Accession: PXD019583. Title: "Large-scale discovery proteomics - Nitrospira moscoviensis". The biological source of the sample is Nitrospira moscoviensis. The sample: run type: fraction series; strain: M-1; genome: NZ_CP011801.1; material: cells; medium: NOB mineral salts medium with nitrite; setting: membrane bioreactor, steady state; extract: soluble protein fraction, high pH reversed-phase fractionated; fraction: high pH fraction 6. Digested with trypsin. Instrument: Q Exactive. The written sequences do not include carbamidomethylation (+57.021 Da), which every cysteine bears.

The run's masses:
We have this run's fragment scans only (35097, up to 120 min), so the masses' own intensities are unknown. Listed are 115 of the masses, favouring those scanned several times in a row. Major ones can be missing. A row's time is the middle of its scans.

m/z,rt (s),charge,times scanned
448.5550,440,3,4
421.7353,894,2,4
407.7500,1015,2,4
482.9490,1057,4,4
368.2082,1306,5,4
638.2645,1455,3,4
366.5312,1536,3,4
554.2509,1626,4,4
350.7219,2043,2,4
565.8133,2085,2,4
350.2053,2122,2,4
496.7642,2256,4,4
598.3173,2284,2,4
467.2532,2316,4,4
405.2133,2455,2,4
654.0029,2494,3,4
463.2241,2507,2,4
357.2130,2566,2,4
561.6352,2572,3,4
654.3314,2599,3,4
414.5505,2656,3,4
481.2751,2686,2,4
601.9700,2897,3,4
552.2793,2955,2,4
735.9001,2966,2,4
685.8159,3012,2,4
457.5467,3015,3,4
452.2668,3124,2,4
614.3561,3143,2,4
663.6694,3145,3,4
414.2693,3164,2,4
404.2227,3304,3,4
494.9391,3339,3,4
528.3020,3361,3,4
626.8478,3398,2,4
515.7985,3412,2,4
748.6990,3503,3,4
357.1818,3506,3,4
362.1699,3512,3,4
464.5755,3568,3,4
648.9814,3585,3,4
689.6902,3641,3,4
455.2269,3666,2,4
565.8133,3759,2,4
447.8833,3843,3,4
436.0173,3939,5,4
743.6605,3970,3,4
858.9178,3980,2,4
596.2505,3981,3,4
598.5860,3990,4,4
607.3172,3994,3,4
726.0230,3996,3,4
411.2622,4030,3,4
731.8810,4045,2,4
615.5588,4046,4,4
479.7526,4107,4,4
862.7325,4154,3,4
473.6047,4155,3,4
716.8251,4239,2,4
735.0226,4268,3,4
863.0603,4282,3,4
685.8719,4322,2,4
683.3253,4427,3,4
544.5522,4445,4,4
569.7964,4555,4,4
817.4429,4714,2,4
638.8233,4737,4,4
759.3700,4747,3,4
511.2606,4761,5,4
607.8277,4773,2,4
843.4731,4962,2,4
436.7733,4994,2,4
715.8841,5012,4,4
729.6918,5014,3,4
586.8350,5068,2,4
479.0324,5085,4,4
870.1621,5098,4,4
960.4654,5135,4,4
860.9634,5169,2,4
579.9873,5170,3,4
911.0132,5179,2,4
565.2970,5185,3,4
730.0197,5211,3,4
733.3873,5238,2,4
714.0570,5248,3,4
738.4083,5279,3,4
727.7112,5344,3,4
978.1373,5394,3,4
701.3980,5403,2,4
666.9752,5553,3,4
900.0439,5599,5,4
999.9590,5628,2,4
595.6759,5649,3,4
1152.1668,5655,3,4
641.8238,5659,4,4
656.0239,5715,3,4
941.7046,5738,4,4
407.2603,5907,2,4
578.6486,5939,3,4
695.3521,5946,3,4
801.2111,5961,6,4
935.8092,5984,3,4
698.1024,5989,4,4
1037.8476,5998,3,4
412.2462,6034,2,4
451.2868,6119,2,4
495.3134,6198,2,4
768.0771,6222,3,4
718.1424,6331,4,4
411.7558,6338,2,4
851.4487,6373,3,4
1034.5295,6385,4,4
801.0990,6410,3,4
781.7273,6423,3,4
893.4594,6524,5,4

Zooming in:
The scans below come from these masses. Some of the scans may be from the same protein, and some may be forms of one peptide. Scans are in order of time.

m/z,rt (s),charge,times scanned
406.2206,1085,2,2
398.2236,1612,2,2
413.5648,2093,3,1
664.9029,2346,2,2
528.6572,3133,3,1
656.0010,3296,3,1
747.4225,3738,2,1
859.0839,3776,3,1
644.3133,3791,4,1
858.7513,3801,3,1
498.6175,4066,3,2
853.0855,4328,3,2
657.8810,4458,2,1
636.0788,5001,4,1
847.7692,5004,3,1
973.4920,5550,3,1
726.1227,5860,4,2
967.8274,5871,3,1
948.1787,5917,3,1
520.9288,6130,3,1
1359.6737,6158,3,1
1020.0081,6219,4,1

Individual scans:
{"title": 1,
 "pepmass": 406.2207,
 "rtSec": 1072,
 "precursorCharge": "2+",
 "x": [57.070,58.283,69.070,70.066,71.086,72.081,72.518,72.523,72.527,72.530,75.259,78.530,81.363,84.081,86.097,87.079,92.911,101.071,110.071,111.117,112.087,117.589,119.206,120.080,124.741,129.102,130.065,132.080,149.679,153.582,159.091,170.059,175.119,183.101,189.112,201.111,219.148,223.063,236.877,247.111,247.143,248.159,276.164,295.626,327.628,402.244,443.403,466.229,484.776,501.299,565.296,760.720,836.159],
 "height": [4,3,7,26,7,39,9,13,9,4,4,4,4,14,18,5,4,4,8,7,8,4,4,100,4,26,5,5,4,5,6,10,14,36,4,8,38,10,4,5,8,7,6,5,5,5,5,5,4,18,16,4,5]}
Top candidate: FVVM(+15.99)ATK
Estimated confidence: 0.85
Also possible: another sequence or form, 0.15
Peak annotations: 72.08 [immonium V], 84.08 [immonium K-17], 120.08 [immonium F], 129.10 [y1-18], 219.15 [a2], 247.14 [b2], 248.16 [y2], 466.23 [y4], 565.30 [y5]

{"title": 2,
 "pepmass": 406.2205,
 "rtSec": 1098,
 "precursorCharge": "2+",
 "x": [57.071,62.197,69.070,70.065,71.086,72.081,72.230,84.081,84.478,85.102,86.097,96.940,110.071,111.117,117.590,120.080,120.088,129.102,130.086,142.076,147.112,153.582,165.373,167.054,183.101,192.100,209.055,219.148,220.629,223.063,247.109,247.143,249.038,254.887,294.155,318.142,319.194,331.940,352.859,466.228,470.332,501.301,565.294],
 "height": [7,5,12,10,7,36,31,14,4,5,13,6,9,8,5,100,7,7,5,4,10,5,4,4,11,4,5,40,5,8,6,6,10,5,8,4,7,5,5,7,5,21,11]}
Same precursor as scan 1 and at about the same time. Recurring here: that scan's b2, y4 and y5.
Top candidate: FVVM(+15.99)ATK
Estimated confidence: 0.99
Peak annotations: 72.08 [immonium V], 84.08 [immonium K-17], 120.08 [immonium F], 129.10 [y1-18], 130.09 [y1-17], 147.11 [y1], 219.15 [a2], 247.11 [internal VM(+15.99)], 247.14 [b2], 318.14 [internal VM(+15.99)A], 319.19 [y3], 466.23 [y4], 501.30 [y5-64], 565.29 [y5]

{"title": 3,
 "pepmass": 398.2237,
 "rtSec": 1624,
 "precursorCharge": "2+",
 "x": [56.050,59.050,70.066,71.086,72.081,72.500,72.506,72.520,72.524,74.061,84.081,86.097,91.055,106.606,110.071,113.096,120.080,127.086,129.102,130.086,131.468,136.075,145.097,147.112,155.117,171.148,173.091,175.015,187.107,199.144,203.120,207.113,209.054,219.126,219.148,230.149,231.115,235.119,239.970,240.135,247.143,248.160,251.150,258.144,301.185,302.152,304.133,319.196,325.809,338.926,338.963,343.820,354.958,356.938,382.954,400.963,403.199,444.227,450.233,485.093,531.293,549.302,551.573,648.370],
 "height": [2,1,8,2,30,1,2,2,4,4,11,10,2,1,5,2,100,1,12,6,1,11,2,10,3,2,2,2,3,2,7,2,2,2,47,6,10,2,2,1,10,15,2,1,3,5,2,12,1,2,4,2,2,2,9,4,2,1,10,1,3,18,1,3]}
Against scan 2, the neutral mass is about 15.99 Da lighter. Shared peaks include scan 2's b2, y1 and y3. Shifted by that mass: that scan's y4 to 450.23, y5 to 549.30.
Top candidate: FVVMATK
Estimated confidence: 0.99
Peak annotations: 72.08 [immonium V], 74.06 [immonium T], 84.08 [immonium K-17], 120.08 [immonium F], 129.10 [y1-18], 130.09 [y1-17], 145.10 [internal AT-28], 147.11 [y1], 171.15 [internal VV-28], 173.09 [internal AT], 199.14 [internal VV], 203.12 [internal VM-28], 219.15 [a2], 230.15 [y2-18], 231.12 [internal VM], 247.14 [b2], 248.16 [y2], 301.19 [y3-18], 302.15 [internal VMA], 304.13 [internal MAT], 319.20 [y3], 403.20 [internal VMAT], 450.23 [y4], 531.29 [y5-18], 549.30 [y5], 648.37 [y6]

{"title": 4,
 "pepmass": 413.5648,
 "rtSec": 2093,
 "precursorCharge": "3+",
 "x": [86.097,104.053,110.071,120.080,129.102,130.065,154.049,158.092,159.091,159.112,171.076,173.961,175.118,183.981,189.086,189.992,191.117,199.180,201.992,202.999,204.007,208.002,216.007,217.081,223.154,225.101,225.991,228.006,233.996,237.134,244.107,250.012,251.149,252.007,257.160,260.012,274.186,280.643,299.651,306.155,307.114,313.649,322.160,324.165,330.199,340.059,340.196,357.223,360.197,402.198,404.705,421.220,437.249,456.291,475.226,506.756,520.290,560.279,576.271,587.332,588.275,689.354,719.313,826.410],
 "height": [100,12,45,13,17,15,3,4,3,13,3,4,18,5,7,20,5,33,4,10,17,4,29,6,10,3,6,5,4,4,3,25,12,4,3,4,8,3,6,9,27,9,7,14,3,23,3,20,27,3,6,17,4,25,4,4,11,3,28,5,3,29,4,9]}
Top candidate: LISVHLTDGQR
Estimated confidence: 0.99
Peak annotations: 86.10 [immonium L/I], 110.07 [immonium H], 158.09 [y1-17], 175.12 [y1], 199.18 [a2], 306.16 [internal SVH-18], 324.17 [internal SVH], 360.20 [y3], 404.71 [y7-18^2], 437.25 [internal ISVH], 475.23 [y4], 506.76 [y9^2], 576.27 [y5], 689.35 [y6], 826.41 [y7]
Probable second peptide in the scan: SEKGWMVM(+15.99)VR (3+, m/z 413.54): 217.08 [b2], 274.19 [y2], 402.20 [b4], 421.22 [y3], 520.29 [y4], 588.28 [b5], 719.31 [b6]

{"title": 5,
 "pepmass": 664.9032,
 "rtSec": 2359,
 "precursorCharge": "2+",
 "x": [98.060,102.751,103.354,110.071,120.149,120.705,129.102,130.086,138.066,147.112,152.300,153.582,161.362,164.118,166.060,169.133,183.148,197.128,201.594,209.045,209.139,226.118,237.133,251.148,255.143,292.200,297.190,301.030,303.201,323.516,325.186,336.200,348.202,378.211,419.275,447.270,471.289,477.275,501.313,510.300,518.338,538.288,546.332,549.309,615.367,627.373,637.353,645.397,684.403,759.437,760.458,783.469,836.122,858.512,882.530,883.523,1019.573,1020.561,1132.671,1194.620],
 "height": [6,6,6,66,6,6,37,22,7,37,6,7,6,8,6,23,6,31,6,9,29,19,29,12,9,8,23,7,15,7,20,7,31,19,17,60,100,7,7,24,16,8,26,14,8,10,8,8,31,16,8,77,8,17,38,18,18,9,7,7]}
Top candidate: VPIHVVGGVPAGVK
Estimated confidence: 0.99
Peak annotations: 110.07 [immonium H], 129.10 [y1-18], 130.09 [y1-17], 147.11 [y1], 169.13 [a2], 197.13 [b2], 209.14 [internal HV-28], 226.12 [internal PAG], 237.13 [internal HV], 251.15 [internal IH], 292.20 [b3-18], 303.20 [y3], 325.19 [internal GVPA], 336.20 [internal HVV], 348.20 [internal PIH], 419.28 [a4], 447.27 [b4], 471.29 [y5], 510.30 [y11^2], 518.34 [a5], 546.33 [b5], 615.37 [y13^2], 627.37 [y7], 645.40 [b6], 684.40 [y8], 759.44 [b8], 783.47 [y9], 858.51 [b9], 882.53 [y10], 1019.57 [y11], 1132.67 [y12]

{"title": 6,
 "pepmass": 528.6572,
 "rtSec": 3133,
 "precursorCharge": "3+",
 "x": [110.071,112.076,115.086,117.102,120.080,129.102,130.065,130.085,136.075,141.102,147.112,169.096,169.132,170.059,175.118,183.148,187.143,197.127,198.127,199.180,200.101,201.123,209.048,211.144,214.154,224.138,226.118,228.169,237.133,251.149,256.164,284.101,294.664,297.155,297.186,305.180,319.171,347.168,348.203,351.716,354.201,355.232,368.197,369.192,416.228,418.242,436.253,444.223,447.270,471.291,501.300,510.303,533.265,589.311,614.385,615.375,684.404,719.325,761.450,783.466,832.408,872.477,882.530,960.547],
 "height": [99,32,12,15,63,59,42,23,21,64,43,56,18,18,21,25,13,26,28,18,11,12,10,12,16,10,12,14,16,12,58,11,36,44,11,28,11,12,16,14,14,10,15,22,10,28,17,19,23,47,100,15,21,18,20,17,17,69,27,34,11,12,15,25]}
Compared with scan 5, the neutral mass is about 255.16 Da heavier. The peaks in common include that scan's y1, y5, y8, y9, y10, y11^2 and y13^2.
Top candidate: VK(+27.99)VPIHVVGGVPAGVK
Estimated confidence: 0.85
Also possible: another sequence or form, 0.15
Peak annotations: 110.07 [immonium H], 129.10 [y1-18], 130.09 [y1-17], 147.11 [y1], 226.12 [internal PAG], 228.17 [a2], 256.16 [b2], 348.20 [internal PIH], 351.72 [b6^2], 355.23 [b3], 447.27 [internal VPIH], 471.29 [y5], 510.30 [y11^2], 615.38 [y13^2], 684.40 [y8], 783.47 [y9], 882.53 [y10]

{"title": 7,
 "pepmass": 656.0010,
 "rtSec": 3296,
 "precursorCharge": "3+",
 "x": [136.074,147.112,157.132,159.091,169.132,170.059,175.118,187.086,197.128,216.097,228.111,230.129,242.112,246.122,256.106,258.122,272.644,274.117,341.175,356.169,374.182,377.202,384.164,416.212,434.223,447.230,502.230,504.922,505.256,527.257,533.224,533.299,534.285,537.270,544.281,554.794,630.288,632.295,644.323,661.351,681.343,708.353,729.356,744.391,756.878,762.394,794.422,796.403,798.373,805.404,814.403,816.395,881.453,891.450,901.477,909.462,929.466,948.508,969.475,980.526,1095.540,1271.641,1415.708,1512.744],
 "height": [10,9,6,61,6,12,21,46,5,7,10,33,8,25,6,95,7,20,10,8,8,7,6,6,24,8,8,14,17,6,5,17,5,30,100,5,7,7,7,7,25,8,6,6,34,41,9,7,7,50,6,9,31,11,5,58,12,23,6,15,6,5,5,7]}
Top candidate: AWVPPGSYQVSIHPSGQR
Estimated confidence: 0.99
Peak annotations: 136.07 [immonium Y], 159.09 [immonium W], 169.13 [internal VP-28], 175.12 [y1], 197.13 [internal VP], 230.13 [a2], 242.11 [internal PGS], 258.12 [b2], 272.64 [y5^2], 341.18 [y6^2], 447.23 [y4], 502.23 [internal PPGSY], 527.26 [y5-17], 537.27 [y15^3], 544.28 [y5], 554.79 [y10^2], 630.29 [internal PPGSYQ], 681.34 [y6], 708.35 [y13^2], 756.88 [y14^2], 794.42 [y7], 796.40 [y15-18^2], 805.40 [y15^2], 881.45 [y8], 980.53 [y9], 1271.64 [y11], 1415.71 [y13], 1512.74 [y14]

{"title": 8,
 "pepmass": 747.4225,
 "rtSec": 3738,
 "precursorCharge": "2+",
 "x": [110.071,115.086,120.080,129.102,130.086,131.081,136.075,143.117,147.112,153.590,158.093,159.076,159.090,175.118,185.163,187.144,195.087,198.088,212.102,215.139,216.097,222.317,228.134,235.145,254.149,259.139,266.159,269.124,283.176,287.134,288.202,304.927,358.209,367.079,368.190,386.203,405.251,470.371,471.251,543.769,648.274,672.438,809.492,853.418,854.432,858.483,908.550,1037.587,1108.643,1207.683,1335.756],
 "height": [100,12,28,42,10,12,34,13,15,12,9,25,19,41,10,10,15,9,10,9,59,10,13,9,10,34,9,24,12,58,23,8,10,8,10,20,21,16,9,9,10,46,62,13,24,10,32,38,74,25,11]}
Top candidate: KAEERAHILEGLK
Estimated confidence: 0.90
Peak annotations: 110.07 [immonium H], 129.10 [y1-18], 130.09 [y1-17], 147.11 [y1], 405.25 [y7^2], 672.44 [y6], 809.49 [y7]

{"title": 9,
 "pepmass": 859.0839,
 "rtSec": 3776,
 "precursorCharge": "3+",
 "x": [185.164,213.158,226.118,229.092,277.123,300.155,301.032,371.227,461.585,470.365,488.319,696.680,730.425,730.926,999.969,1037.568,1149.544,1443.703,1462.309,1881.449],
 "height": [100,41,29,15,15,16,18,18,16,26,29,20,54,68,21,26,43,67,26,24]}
Top candidate: IVGEIM(+15.99)GNYHPHGDSAIYDTLVR with an M+2 precursor
Estimated confidence: 0.55
Also possible: another sequence or form, 0.45
Peak annotations: 185.16 [a2], 213.16 [b2], 300.16 [internal GEI], 488.32 [y4], 1037.57 [y9], 1443.70 [y13]

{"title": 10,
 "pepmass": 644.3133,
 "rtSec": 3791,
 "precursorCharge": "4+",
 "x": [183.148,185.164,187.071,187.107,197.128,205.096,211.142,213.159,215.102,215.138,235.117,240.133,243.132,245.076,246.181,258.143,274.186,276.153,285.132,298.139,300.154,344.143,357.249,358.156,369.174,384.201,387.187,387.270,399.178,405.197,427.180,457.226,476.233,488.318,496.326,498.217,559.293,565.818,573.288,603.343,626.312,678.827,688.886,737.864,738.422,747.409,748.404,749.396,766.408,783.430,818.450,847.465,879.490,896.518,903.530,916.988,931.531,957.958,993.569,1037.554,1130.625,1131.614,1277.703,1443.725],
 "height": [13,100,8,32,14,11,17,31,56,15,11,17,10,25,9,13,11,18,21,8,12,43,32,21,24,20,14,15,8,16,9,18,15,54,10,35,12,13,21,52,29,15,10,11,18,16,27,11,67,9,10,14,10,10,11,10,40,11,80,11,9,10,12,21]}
Top candidate: IVGEIM(+15.99)GNYHPHGDSAIYDTLVR with an M+1 precursor
Estimated confidence: 0.90
Peak annotations: 185.16 [a2], 213.16 [b2], 274.19 [y2], 300.15 [internal GEI], 387.19 [internal DSAI], 387.27 [y3], 488.32 [y4], 603.34 [y5], 748.40 [y6-18], 766.41 [y6], 879.49 [y7], 957.96 [y17^2], 1037.55 [y9], 1443.73 [y13]

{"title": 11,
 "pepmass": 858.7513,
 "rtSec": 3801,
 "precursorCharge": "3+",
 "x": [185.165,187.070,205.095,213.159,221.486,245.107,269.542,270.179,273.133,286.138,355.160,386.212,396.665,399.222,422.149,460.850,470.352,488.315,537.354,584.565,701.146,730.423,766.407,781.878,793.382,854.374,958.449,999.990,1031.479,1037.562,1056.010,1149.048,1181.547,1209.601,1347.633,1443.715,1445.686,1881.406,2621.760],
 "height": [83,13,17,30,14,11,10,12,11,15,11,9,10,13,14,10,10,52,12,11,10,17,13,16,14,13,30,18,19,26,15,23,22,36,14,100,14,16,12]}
Top candidate: IVGEIM(+15.99)GNYHPHGDSAIYDTLVR with an M+1 precursor
Estimated confidence: 0.75
Also possible: IVGEIM(+15.99)GN(+0.98)YHPHGDSAIYDTLVR, 0.15
Peak annotations, assuming the first: 185.17 [a2], 187.07 [internal GE], 213.16 [b2], 270.18 [b3], 286.14 [internal VGE], 399.22 [b4], 488.32 [y4], 766.41 [y6], 781.88 [y14-18^2], 1031.48 [y18^2], 1037.56 [y9], 1209.60 [y11], 1347.63 [b12-17], 1443.72 [y13]

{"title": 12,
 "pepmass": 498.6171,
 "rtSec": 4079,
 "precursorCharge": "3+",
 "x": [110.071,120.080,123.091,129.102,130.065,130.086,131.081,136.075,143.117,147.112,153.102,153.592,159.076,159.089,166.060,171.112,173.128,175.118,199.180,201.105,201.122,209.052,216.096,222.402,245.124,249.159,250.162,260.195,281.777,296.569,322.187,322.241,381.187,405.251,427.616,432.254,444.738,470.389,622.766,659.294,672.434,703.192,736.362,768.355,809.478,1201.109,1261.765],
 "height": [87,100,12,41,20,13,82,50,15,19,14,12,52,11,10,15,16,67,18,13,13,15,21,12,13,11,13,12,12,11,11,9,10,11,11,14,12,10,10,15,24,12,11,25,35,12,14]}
Same neutral mass as scan 8, at another charge, but 6 min later. Recurring here: that scan's y1, y6, y7 and y7^2.
Top candidate: KAEERAHILEGLK
Estimated confidence: 0.90
Peak annotations: 110.07 [immonium H], 129.10 [y1-18], 130.09 [y1-17], 147.11 [y1], 260.20 [y2], 322.19 [internal AHI], 405.25 [y7^2], 432.25 [y8-17^2], 672.43 [y6], 809.48 [y7]

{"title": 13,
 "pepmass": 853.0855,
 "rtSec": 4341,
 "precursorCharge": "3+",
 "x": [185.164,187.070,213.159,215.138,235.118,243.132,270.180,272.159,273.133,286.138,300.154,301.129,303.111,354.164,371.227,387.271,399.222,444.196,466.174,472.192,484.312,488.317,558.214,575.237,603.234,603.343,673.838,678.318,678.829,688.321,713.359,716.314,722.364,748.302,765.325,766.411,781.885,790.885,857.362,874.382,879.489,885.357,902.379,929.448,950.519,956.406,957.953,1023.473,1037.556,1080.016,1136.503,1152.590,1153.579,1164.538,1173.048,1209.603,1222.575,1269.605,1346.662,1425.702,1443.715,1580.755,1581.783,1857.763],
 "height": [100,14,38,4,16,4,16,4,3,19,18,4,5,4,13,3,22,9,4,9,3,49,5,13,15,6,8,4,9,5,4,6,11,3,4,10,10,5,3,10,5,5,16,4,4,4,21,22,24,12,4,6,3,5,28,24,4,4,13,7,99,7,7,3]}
Top candidate: IVGEIMGNYHPHGDSAIYDTLVR
Estimated confidence: 0.99
Peak annotations: 185.16 [a2], 187.07 [internal GE], 213.16 [b2], 215.14 [internal TL], 235.12 [internal HP], 243.13 [internal EI], 270.18 [b3], 272.16 [internal SAI], 273.13 [internal YH-28], 286.14 [internal VGE], 300.15 [internal GEI], 301.13 [internal YH], 303.11 [internal MGN], 371.23 [a4], 387.27 [y3], 399.22 [b4], 466.17 [internal MGNY], 472.19 [internal GNYH], 488.32 [y4], 603.34 [y5], 673.84 [y12^2], 713.36 [y13-18^2], 722.36 [y13^2], 766.41 [y6], 781.89 [y14-18^2], 790.89 [y14^2], 879.49 [y7], 929.45 [y16^2], 950.52 [y8], 957.95 [y17^2], 1023.47 [y18^2], 1037.56 [y9], 1080.02 [y19^2], 1152.59 [y10], 1164.54 [y21-17^2], 1173.05 [y21^2], 1209.60 [y11], 1222.58 [y22^2], 1346.66 [y12], 1425.70 [y13-18], 1443.72 [y13]

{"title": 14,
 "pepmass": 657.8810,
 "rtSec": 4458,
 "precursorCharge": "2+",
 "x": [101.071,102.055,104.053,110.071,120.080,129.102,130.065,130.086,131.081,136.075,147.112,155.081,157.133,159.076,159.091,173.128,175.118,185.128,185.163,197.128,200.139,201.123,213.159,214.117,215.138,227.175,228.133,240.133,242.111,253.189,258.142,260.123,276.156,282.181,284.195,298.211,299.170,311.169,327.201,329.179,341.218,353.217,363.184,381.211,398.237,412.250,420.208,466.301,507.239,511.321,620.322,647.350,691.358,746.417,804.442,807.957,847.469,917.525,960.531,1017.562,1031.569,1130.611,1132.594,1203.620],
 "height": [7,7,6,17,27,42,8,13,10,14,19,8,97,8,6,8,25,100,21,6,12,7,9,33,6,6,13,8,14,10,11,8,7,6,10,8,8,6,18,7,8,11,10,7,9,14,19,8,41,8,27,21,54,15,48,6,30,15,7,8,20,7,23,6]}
Top candidate: ALVNLLALSGSEK
Estimated confidence: 0.99
Peak annotations: 102.06 [immonium E], 129.10 [y1-18], 130.09 [y1-17], 147.11 [y1], 157.13 [a2], 173.13 [internal LS-28], 185.13 [b2], 185.16 [internal LV-28], 200.14 [internal NL-28], 201.12 [internal LS], 213.16 [internal LV], 214.12 [internal VN], 227.18 [internal LL], 228.13 [internal NL], 258.14 [y2-18], 276.16 [y2], 284.20 [b3], 298.21 [internal LLA], 327.20 [internal LVN], 329.18 [internal ALSG], 341.22 [internal NLL], 363.18 [y3], 381.21 [b4-17], 398.24 [b4], 412.25 [internal NLLA], 420.21 [y4], 507.24 [y5], 511.32 [b5], 620.32 [y6], 691.36 [y7], 804.44 [y8], 917.53 [y9], 1031.57 [y10]

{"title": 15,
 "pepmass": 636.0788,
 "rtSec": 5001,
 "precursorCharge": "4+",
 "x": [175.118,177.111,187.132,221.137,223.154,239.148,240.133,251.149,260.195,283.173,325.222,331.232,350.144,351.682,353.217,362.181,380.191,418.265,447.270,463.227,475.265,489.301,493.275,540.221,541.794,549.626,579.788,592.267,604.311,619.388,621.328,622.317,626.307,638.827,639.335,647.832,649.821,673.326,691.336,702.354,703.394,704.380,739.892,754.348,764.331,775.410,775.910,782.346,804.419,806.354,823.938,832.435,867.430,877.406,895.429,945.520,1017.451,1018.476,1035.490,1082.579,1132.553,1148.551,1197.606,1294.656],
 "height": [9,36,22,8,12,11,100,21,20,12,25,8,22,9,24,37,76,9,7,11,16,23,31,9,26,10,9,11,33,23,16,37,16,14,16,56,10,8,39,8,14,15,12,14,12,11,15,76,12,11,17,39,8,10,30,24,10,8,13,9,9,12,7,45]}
Top candidate: ELHIECLPAALPDHIEVDASALK
Estimated confidence: 0.99
Peak annotations: 223.15 [internal LH-28], 240.13 [internal PAA], 251.15 [internal LH], 260.20 [y2], 331.23 [y3], 350.14 [internal PDH], 353.22 [internal LPAA], 362.18 [b3-18], 380.19 [b3], 418.27 [y4], 463.23 [internal LPDH], 475.27 [b4-18], 489.30 [y5], 493.28 [b4], 540.22 [internal HIEC], 541.79 [y10^2], 549.63 [y16^3], 592.27 [internal PDHIE], 604.31 [b5-18], 622.32 [b5], 638.83 [y12-18^2], 647.83 [y12^2], 691.34 [internal PDHIEV], 703.39 [y7], 704.38 [y13^2], 739.89 [y14^2], 754.35 [a6], 764.33 [b6-18], 775.41 [y15^2], 775.91 [y15^2+i], 782.35 [b6], 823.94 [y16^2], 832.44 [y8], 867.43 [a7], 895.43 [b7], 945.52 [y9], 1082.58 [y10], 1132.55 [b21-18^2], 1197.61 [y11], 1294.66 [y12]

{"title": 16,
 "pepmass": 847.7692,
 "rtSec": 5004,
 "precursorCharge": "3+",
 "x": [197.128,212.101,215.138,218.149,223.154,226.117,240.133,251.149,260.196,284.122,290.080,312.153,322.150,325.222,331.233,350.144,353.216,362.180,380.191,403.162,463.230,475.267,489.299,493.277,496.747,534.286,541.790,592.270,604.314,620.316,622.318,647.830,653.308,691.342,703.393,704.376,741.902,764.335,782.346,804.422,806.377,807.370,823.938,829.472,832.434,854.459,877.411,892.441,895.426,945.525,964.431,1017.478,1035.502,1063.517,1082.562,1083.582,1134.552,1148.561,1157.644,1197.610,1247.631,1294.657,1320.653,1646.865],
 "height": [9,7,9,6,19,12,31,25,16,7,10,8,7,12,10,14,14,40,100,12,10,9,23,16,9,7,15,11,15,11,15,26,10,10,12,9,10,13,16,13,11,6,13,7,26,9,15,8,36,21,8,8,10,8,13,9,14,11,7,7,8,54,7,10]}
Same neutral mass as scan 15, at another charge and at about the same time. Recurring here: that scan's y8, y9, y10^2, y11, y12, y12^2, y13^2 and y16^2.
Top candidate: ELHIECLPAALPDHIEVDASALK
Estimated confidence: 0.99
Peak annotations: 215.14 [a2], 223.15 [internal LH-28], 240.13 [internal PAA], 251.15 [internal LH], 260.20 [y2], 290.08 [internal EC], 331.23 [y3], 350.14 [internal PDH], 353.22 [internal LPAA], 362.18 [b3-18], 380.19 [b3], 403.16 [internal IEC], 463.23 [internal LPDH], 475.27 [b4-18], 489.30 [y5], 493.28 [b4], 496.75 [b8^2], 541.79 [y10^2], 592.27 [internal PDHIE], 604.31 [b5-18], 622.32 [b5], 647.83 [y12^2], 691.34 [internal PDHIEV], 703.39 [y7], 704.38 [y13^2], 764.34 [b6-18], 782.35 [b6], 823.94 [y16^2], 832.43 [y8], 877.41 [b7-18], 895.43 [b7], 945.53 [y9], 1063.52 [b9], 1134.55 [b10], 1197.61 [y11], 1247.63 [b11], 1294.66 [y12], 1646.87 [y16]

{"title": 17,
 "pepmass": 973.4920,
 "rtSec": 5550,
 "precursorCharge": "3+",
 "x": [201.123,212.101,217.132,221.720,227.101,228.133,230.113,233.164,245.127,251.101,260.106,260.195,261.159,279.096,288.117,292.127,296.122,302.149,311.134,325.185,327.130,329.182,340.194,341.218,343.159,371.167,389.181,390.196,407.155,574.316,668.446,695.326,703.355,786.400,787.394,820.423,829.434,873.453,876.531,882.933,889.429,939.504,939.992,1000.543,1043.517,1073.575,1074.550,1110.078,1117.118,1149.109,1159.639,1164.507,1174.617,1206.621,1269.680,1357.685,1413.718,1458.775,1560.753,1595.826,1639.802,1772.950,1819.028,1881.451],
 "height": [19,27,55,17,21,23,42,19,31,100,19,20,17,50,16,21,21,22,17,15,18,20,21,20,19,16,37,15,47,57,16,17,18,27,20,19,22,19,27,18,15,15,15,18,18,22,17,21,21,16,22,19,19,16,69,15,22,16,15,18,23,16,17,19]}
Top candidate: DYQVDPVTGAVLHADLFEISM(+15.99)SKPIR with an M+1 precursor
Estimated confidence: 0.50
Also possible: another sequence or form, 0.50
Peak annotations: 251.10 [a2], 279.10 [b2], 407.16 [b3], 1000.54 [y18^2], 1117.12 [y21-64^2], 1149.11 [y21^2], 1159.64 [y10-64], 1206.62 [y22^2], 1772.95 [y15]

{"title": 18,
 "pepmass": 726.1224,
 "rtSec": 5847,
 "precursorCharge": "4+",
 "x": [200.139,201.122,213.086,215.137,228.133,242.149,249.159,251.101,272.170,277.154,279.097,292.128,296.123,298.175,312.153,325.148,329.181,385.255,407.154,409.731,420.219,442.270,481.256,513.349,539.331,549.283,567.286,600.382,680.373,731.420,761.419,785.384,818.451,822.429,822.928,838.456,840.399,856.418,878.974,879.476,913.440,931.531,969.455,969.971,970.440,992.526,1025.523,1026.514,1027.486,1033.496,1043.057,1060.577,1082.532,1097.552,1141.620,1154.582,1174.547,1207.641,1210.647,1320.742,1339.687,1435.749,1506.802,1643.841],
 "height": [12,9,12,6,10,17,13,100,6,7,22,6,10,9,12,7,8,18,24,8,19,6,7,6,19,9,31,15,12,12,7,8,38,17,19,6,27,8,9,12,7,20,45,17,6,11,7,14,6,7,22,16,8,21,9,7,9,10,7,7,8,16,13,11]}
Top candidate: DYQVDPVTGAVLHADLFEISMSKPIR
Estimated confidence: 0.99
Peak annotations: 200.14 [internal QV-28], 201.12 [internal VT], 213.09 [internal DP], 228.13 [internal QV], 251.10 [a2], 279.10 [b2], 292.13 [internal YQ], 298.18 [internal PVT], 312.15 [internal VDP], 329.18 [internal VTGA], 385.26 [y3], 407.15 [b3], 409.73 [y7^2], 513.35 [y4], 600.38 [y5], 731.42 [y6], 818.45 [y7], 822.43 [y14^2], 822.93 [y14^2+i], 878.97 [y15^2], 879.48 [y15^2+i], 931.53 [y8], 992.53 [y18^2], 1033.50 [b19-18^2], 1043.06 [y19^2], 1060.58 [y9], 1207.64 [y10], 1320.74 [y11], 1435.75 [y12], 1506.80 [y13], 1643.84 [y14]

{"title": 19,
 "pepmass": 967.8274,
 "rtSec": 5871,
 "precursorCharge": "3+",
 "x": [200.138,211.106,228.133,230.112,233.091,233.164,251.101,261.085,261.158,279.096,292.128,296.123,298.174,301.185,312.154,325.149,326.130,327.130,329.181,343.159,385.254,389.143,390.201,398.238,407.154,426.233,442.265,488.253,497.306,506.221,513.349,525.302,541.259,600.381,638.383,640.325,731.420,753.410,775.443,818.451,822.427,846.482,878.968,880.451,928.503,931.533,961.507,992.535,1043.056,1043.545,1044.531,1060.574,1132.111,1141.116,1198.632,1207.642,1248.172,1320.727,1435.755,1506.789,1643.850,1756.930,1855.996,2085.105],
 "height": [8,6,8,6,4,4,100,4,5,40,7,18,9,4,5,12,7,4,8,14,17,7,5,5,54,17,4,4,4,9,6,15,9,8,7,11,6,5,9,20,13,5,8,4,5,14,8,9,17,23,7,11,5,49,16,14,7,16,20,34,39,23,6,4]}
The same neutral mass as scan 18, in a different charge state and at about the same time. The peaks in common include scan 18's y11, y12, y13, y14, y14^2, y15^2, y18^2 and y19^2.
Top candidate: DYQVDPVTGAVLHADLFEISMSKPIR
Estimated confidence: 0.99
Peak annotations: 200.14 [internal QV-28], 228.13 [internal QV], 230.11 [internal TGA], 233.16 [internal LF-28], 251.10 [a2], 261.09 [b2-18], 261.16 [internal LF], 279.10 [b2], 292.13 [internal YQ], 298.17 [internal PVT], 312.15 [internal VDP], 329.18 [internal VTGA], 343.16 [internal QVD], 385.25 [y3], 389.14 [b3-18], 390.20 [internal LFE], 407.15 [b3], 426.23 [internal PVTGA], 506.22 [b4], 513.35 [y4], 525.30 [internal PVTGAV], 600.38 [y5], 731.42 [y6], 818.45 [y7], 822.43 [y14^2], 878.97 [y15^2], 928.50 [y16^2], 931.53 [y8], 992.54 [y18^2], 1043.06 [y19^2], 1043.55 [y9-17], 1060.57 [y9], 1132.11 [y21-18^2], 1141.12 [y21^2], 1198.63 [y22^2], 1207.64 [y10], 1248.17 [y23^2], 1320.73 [y11], 1435.76 [y12], 1506.79 [y13], 1643.85 [y14], 1756.93 [y15], 1856.00 [y16], 2085.11 [y19]

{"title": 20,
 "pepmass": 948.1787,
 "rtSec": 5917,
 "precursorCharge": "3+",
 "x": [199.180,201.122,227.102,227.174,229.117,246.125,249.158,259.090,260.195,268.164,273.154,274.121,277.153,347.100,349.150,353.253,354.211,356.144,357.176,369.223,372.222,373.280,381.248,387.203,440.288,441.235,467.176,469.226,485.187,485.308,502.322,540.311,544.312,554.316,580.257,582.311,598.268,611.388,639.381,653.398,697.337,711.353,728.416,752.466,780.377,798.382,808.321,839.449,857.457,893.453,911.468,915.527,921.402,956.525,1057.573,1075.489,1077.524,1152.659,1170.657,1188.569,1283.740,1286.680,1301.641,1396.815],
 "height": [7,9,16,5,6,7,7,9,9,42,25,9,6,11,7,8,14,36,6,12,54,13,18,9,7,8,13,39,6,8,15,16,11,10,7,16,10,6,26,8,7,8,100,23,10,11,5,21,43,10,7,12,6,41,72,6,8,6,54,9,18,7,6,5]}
Top candidate: SGKVPAVLYGQGECLLLTVEPEELIK
Estimated confidence: 0.99
Peak annotations: 199.18 [internal LL-28], 201.12 [internal TV], 227.10 [internal EP], 227.17 [internal LL], 229.12 [internal VE], 246.13 [internal CL-28], 249.16 [internal LY-28], 259.09 [internal EE], 260.20 [y2], 268.16 [internal VPA], 273.15 [b3], 274.12 [internal CL], 277.15 [internal LY], 347.10 [internal GEC], 349.15 [internal YGQ], 354.21 [b4-18], 356.14 [internal EPE], 372.22 [b4], 373.28 [y3], 381.25 [internal PAVL], 387.20 [internal CLL], 469.23 [internal PEEL], 485.19 [internal EPEE], 502.32 [y4], 540.31 [b6], 544.31 [internal PAVLY], 582.31 [internal PEELI], 611.39 [a7], 639.38 [b7], 728.42 [y6], 752.47 [b8], 839.45 [y7-18], 857.46 [y7], 915.53 [b9], 956.53 [y8], 1057.57 [y9], 1170.66 [y10], 1283.74 [y11], 1396.82 [y12]

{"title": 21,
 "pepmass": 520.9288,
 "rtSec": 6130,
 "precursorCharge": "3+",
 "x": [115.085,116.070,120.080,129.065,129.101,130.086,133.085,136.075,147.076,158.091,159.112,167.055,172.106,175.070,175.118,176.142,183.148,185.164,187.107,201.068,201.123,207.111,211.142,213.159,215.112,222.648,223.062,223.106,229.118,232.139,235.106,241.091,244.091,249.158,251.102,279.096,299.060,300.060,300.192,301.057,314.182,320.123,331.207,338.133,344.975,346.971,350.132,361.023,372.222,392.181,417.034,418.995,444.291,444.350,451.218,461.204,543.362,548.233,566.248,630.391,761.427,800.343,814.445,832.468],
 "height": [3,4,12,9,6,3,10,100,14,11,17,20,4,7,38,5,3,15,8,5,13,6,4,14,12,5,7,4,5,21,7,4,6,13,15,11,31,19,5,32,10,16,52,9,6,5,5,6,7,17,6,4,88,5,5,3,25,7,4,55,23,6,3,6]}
Top candidate: SSYLDYAMSVIVGR
Estimated confidence: 0.99
Peak annotations: 136.08 [immonium Y], 147.08 [a2], 158.09 [y1-17], 159.11 [internal SV-28], 175.07 [b2], 175.12 [y1], 185.16 [internal VI-28], 187.11 [internal SV], 201.12 [internal LD-28], 207.11 [internal YA-28], 213.16 [internal VI], 215.11 [y2-17], 222.65 [y4^2], 223.11 [internal SY-28], 229.12 [internal LD], 232.14 [y2], 235.11 [internal YA], 251.10 [internal SY], 279.10 [internal DY], 300.19 [internal SVI], 314.18 [y3-17], 320.12 [b3-18], 331.21 [y3], 338.13 [b3], 350.13 [internal DYA], 392.18 [internal YLD], 444.29 [y4], 451.22 [b4], 543.36 [y5], 548.23 [b5-18], 566.25 [b5], 630.39 [y6], 761.43 [y7], 800.34 [b7], 832.47 [y8]

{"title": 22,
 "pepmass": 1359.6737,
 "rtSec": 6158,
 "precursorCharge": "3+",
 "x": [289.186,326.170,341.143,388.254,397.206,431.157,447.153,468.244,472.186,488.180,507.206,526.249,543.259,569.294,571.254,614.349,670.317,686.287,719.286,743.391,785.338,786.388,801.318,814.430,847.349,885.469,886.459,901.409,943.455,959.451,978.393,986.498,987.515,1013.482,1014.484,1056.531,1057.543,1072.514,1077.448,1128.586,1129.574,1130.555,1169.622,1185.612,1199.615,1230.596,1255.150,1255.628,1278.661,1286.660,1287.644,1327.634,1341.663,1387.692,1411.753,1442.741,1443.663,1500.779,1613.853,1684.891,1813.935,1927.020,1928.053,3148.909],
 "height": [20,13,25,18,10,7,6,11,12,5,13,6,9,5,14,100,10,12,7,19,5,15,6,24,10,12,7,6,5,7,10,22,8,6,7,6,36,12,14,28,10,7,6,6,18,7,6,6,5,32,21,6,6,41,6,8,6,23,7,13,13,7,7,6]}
Top candidate: YLDDPDQMVVSVAAPM(+15.99)SDAKLEALLTSAAATAAEPEVAAK with an M+1 precursor
Estimated confidence: 0.60
Also possible: YLDDPDQM(+15.99)VVSVAAPMSDAKLEALLTSAAATAAEPEVAAK with an M+1 precursor, 0.35
Peak annotations, assuming the first: 289.19 [y3], 326.17 [internal PEV], 341.14 [internal PDQ], 388.25 [y4], 397.21 [internal PEVA], 447.15 [internal PM(+15.99)SD], 468.24 [internal PEVAA], 472.19 [internal PDQM], 507.21 [b4], 571.25 [internal PDQMV], 614.35 [y6], 670.32 [internal PDQMVV], 719.29 [b6], 743.39 [y7], 814.43 [y8], 847.35 [b7], 885.47 [y9], 978.39 [b8], 986.50 [y10], 1057.54 [y11], 1077.45 [b9], 1128.59 [y12], 1199.62 [y13], 1286.66 [y14], 1387.69 [y15], 1500.78 [y16], 1613.85 [y17], 1684.89 [y18], 1813.94 [y19], 1927.02 [y20]

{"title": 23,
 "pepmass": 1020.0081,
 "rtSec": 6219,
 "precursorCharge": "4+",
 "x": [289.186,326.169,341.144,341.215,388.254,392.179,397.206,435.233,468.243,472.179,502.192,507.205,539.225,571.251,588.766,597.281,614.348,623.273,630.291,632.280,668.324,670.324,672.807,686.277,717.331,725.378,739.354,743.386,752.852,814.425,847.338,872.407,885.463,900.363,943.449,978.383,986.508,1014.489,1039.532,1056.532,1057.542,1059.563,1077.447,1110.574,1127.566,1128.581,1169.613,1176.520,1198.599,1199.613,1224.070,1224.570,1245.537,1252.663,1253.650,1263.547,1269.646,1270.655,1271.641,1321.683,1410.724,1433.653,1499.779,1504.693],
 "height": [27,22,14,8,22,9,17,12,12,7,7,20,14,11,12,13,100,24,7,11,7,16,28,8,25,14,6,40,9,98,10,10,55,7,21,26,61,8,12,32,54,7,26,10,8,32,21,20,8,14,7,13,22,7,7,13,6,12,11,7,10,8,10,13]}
Top candidate: YLDDPDQMVVSVAAPM(+15.99)SDAKLEALLTSAAATAAEPEVAAK with an M+1 precursor
Estimated confidence: 0.90
Peak annotations: 289.19 [y3], 326.17 [internal PEV], 341.14 [internal PDQ], 388.25 [y4], 392.18 [b3], 397.21 [internal PEVA], 468.24 [internal PEVAA], 507.21 [b4], 571.25 [internal PDQMV], 614.35 [y6], 725.38 [y7-18], 743.39 [y7], 814.43 [y8], 847.34 [b7], 885.46 [y9], 978.38 [b8], 986.51 [y10], 1039.53 [y11-18], 1057.54 [y11], 1077.45 [b9], 1110.57 [y12-18], 1128.58 [y12], 1176.52 [b10], 1199.61 [y13], 1245.54 [b11-18], 1263.55 [b11], 1433.65 [b13], 1504.69 [b14]

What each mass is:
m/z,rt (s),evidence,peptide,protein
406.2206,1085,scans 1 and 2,FVVM(+15.99)ATK,gyrA
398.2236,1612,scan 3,FVVMATK,gyrA
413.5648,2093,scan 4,LISVHLTDGQR,gyrA
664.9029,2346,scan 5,VPIHVVGGVPAGVK,rplY
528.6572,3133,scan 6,VK(+27.99)VPIHVVGGVPAGVK,rplY
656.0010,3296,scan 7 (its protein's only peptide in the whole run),AWVPPGSYQVSIHPSGQR,Uncharacterized protein (A0A0K2GF38) (rests on one peptide)
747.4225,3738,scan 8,KAEERAHILEGLK,gyrA
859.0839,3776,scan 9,IVGEIM(+15.99)GNYHPHGDSAIYDTLVR with an M+2 precursor (uncertain),"gyrA, if the peptide is right"
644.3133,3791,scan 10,IVGEIM(+15.99)GNYHPHGDSAIYDTLVR with an M+1 precursor,gyrA
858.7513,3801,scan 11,IVGEIM(+15.99)GNYHPHGDSAIYDTLVR with an M+1 precursor (uncertain),gyrA
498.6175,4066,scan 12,KAEERAHILEGLK,gyrA
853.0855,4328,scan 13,IVGEIMGNYHPHGDSAIYDTLVR,gyrA
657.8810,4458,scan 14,ALVNLLALSGSEK,gyrA
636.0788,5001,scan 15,ELHIECLPAALPDHIEVDASALK,rplY
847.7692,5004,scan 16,ELHIECLPAALPDHIEVDASALK,rplY
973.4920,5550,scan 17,DYQVDPVTGAVLHADLFEISM(+15.99)SKPIR with an M+1 precursor (only a guess),"rplY, if the peptide is right"
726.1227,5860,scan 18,DYQVDPVTGAVLHADLFEISMSKPIR,rplY
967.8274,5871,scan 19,DYQVDPVTGAVLHADLFEISMSKPIR,rplY
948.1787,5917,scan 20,SGKVPAVLYGQGECLLLTVEPEELIK,rplY
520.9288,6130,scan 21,SSYLDYAMSVIVGR,gyrA
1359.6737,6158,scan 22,YLDDPDQMVVSVAAPM(+15.99)SDAKLEALLTSAAATAAEPEVAAK with an M+1 precursor (site uncertain),rplY
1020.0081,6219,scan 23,YLDDPDQMVVSVAAPM(+15.99)SDAKLEALLTSAAATAAEPEVAAK with an M+1 precursor,rplY

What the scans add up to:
- Scans 1, 2, 3, 4, 8, 10, 11, 12, 13, 14 and 21: 6 peptides of DNA gyrase subunit A (gyrA, A0A0K2G694). These scans cover residues 18-31, 68-90, 372-384, 584-596, 611-617 and 648-658 of its 824 residues. Scan 9 may belong here too.
- Scans 5, 6, 15, 16, 18, 19, 20, 22 and 23: 6 peptides of Large ribosomal subunit protein bL25 (rplY, A0A0K2G7Z5). These scans cover residues 24-49, 80-121, 132-154 and 172-211 of its 260 residues. Scan 17 may belong here too.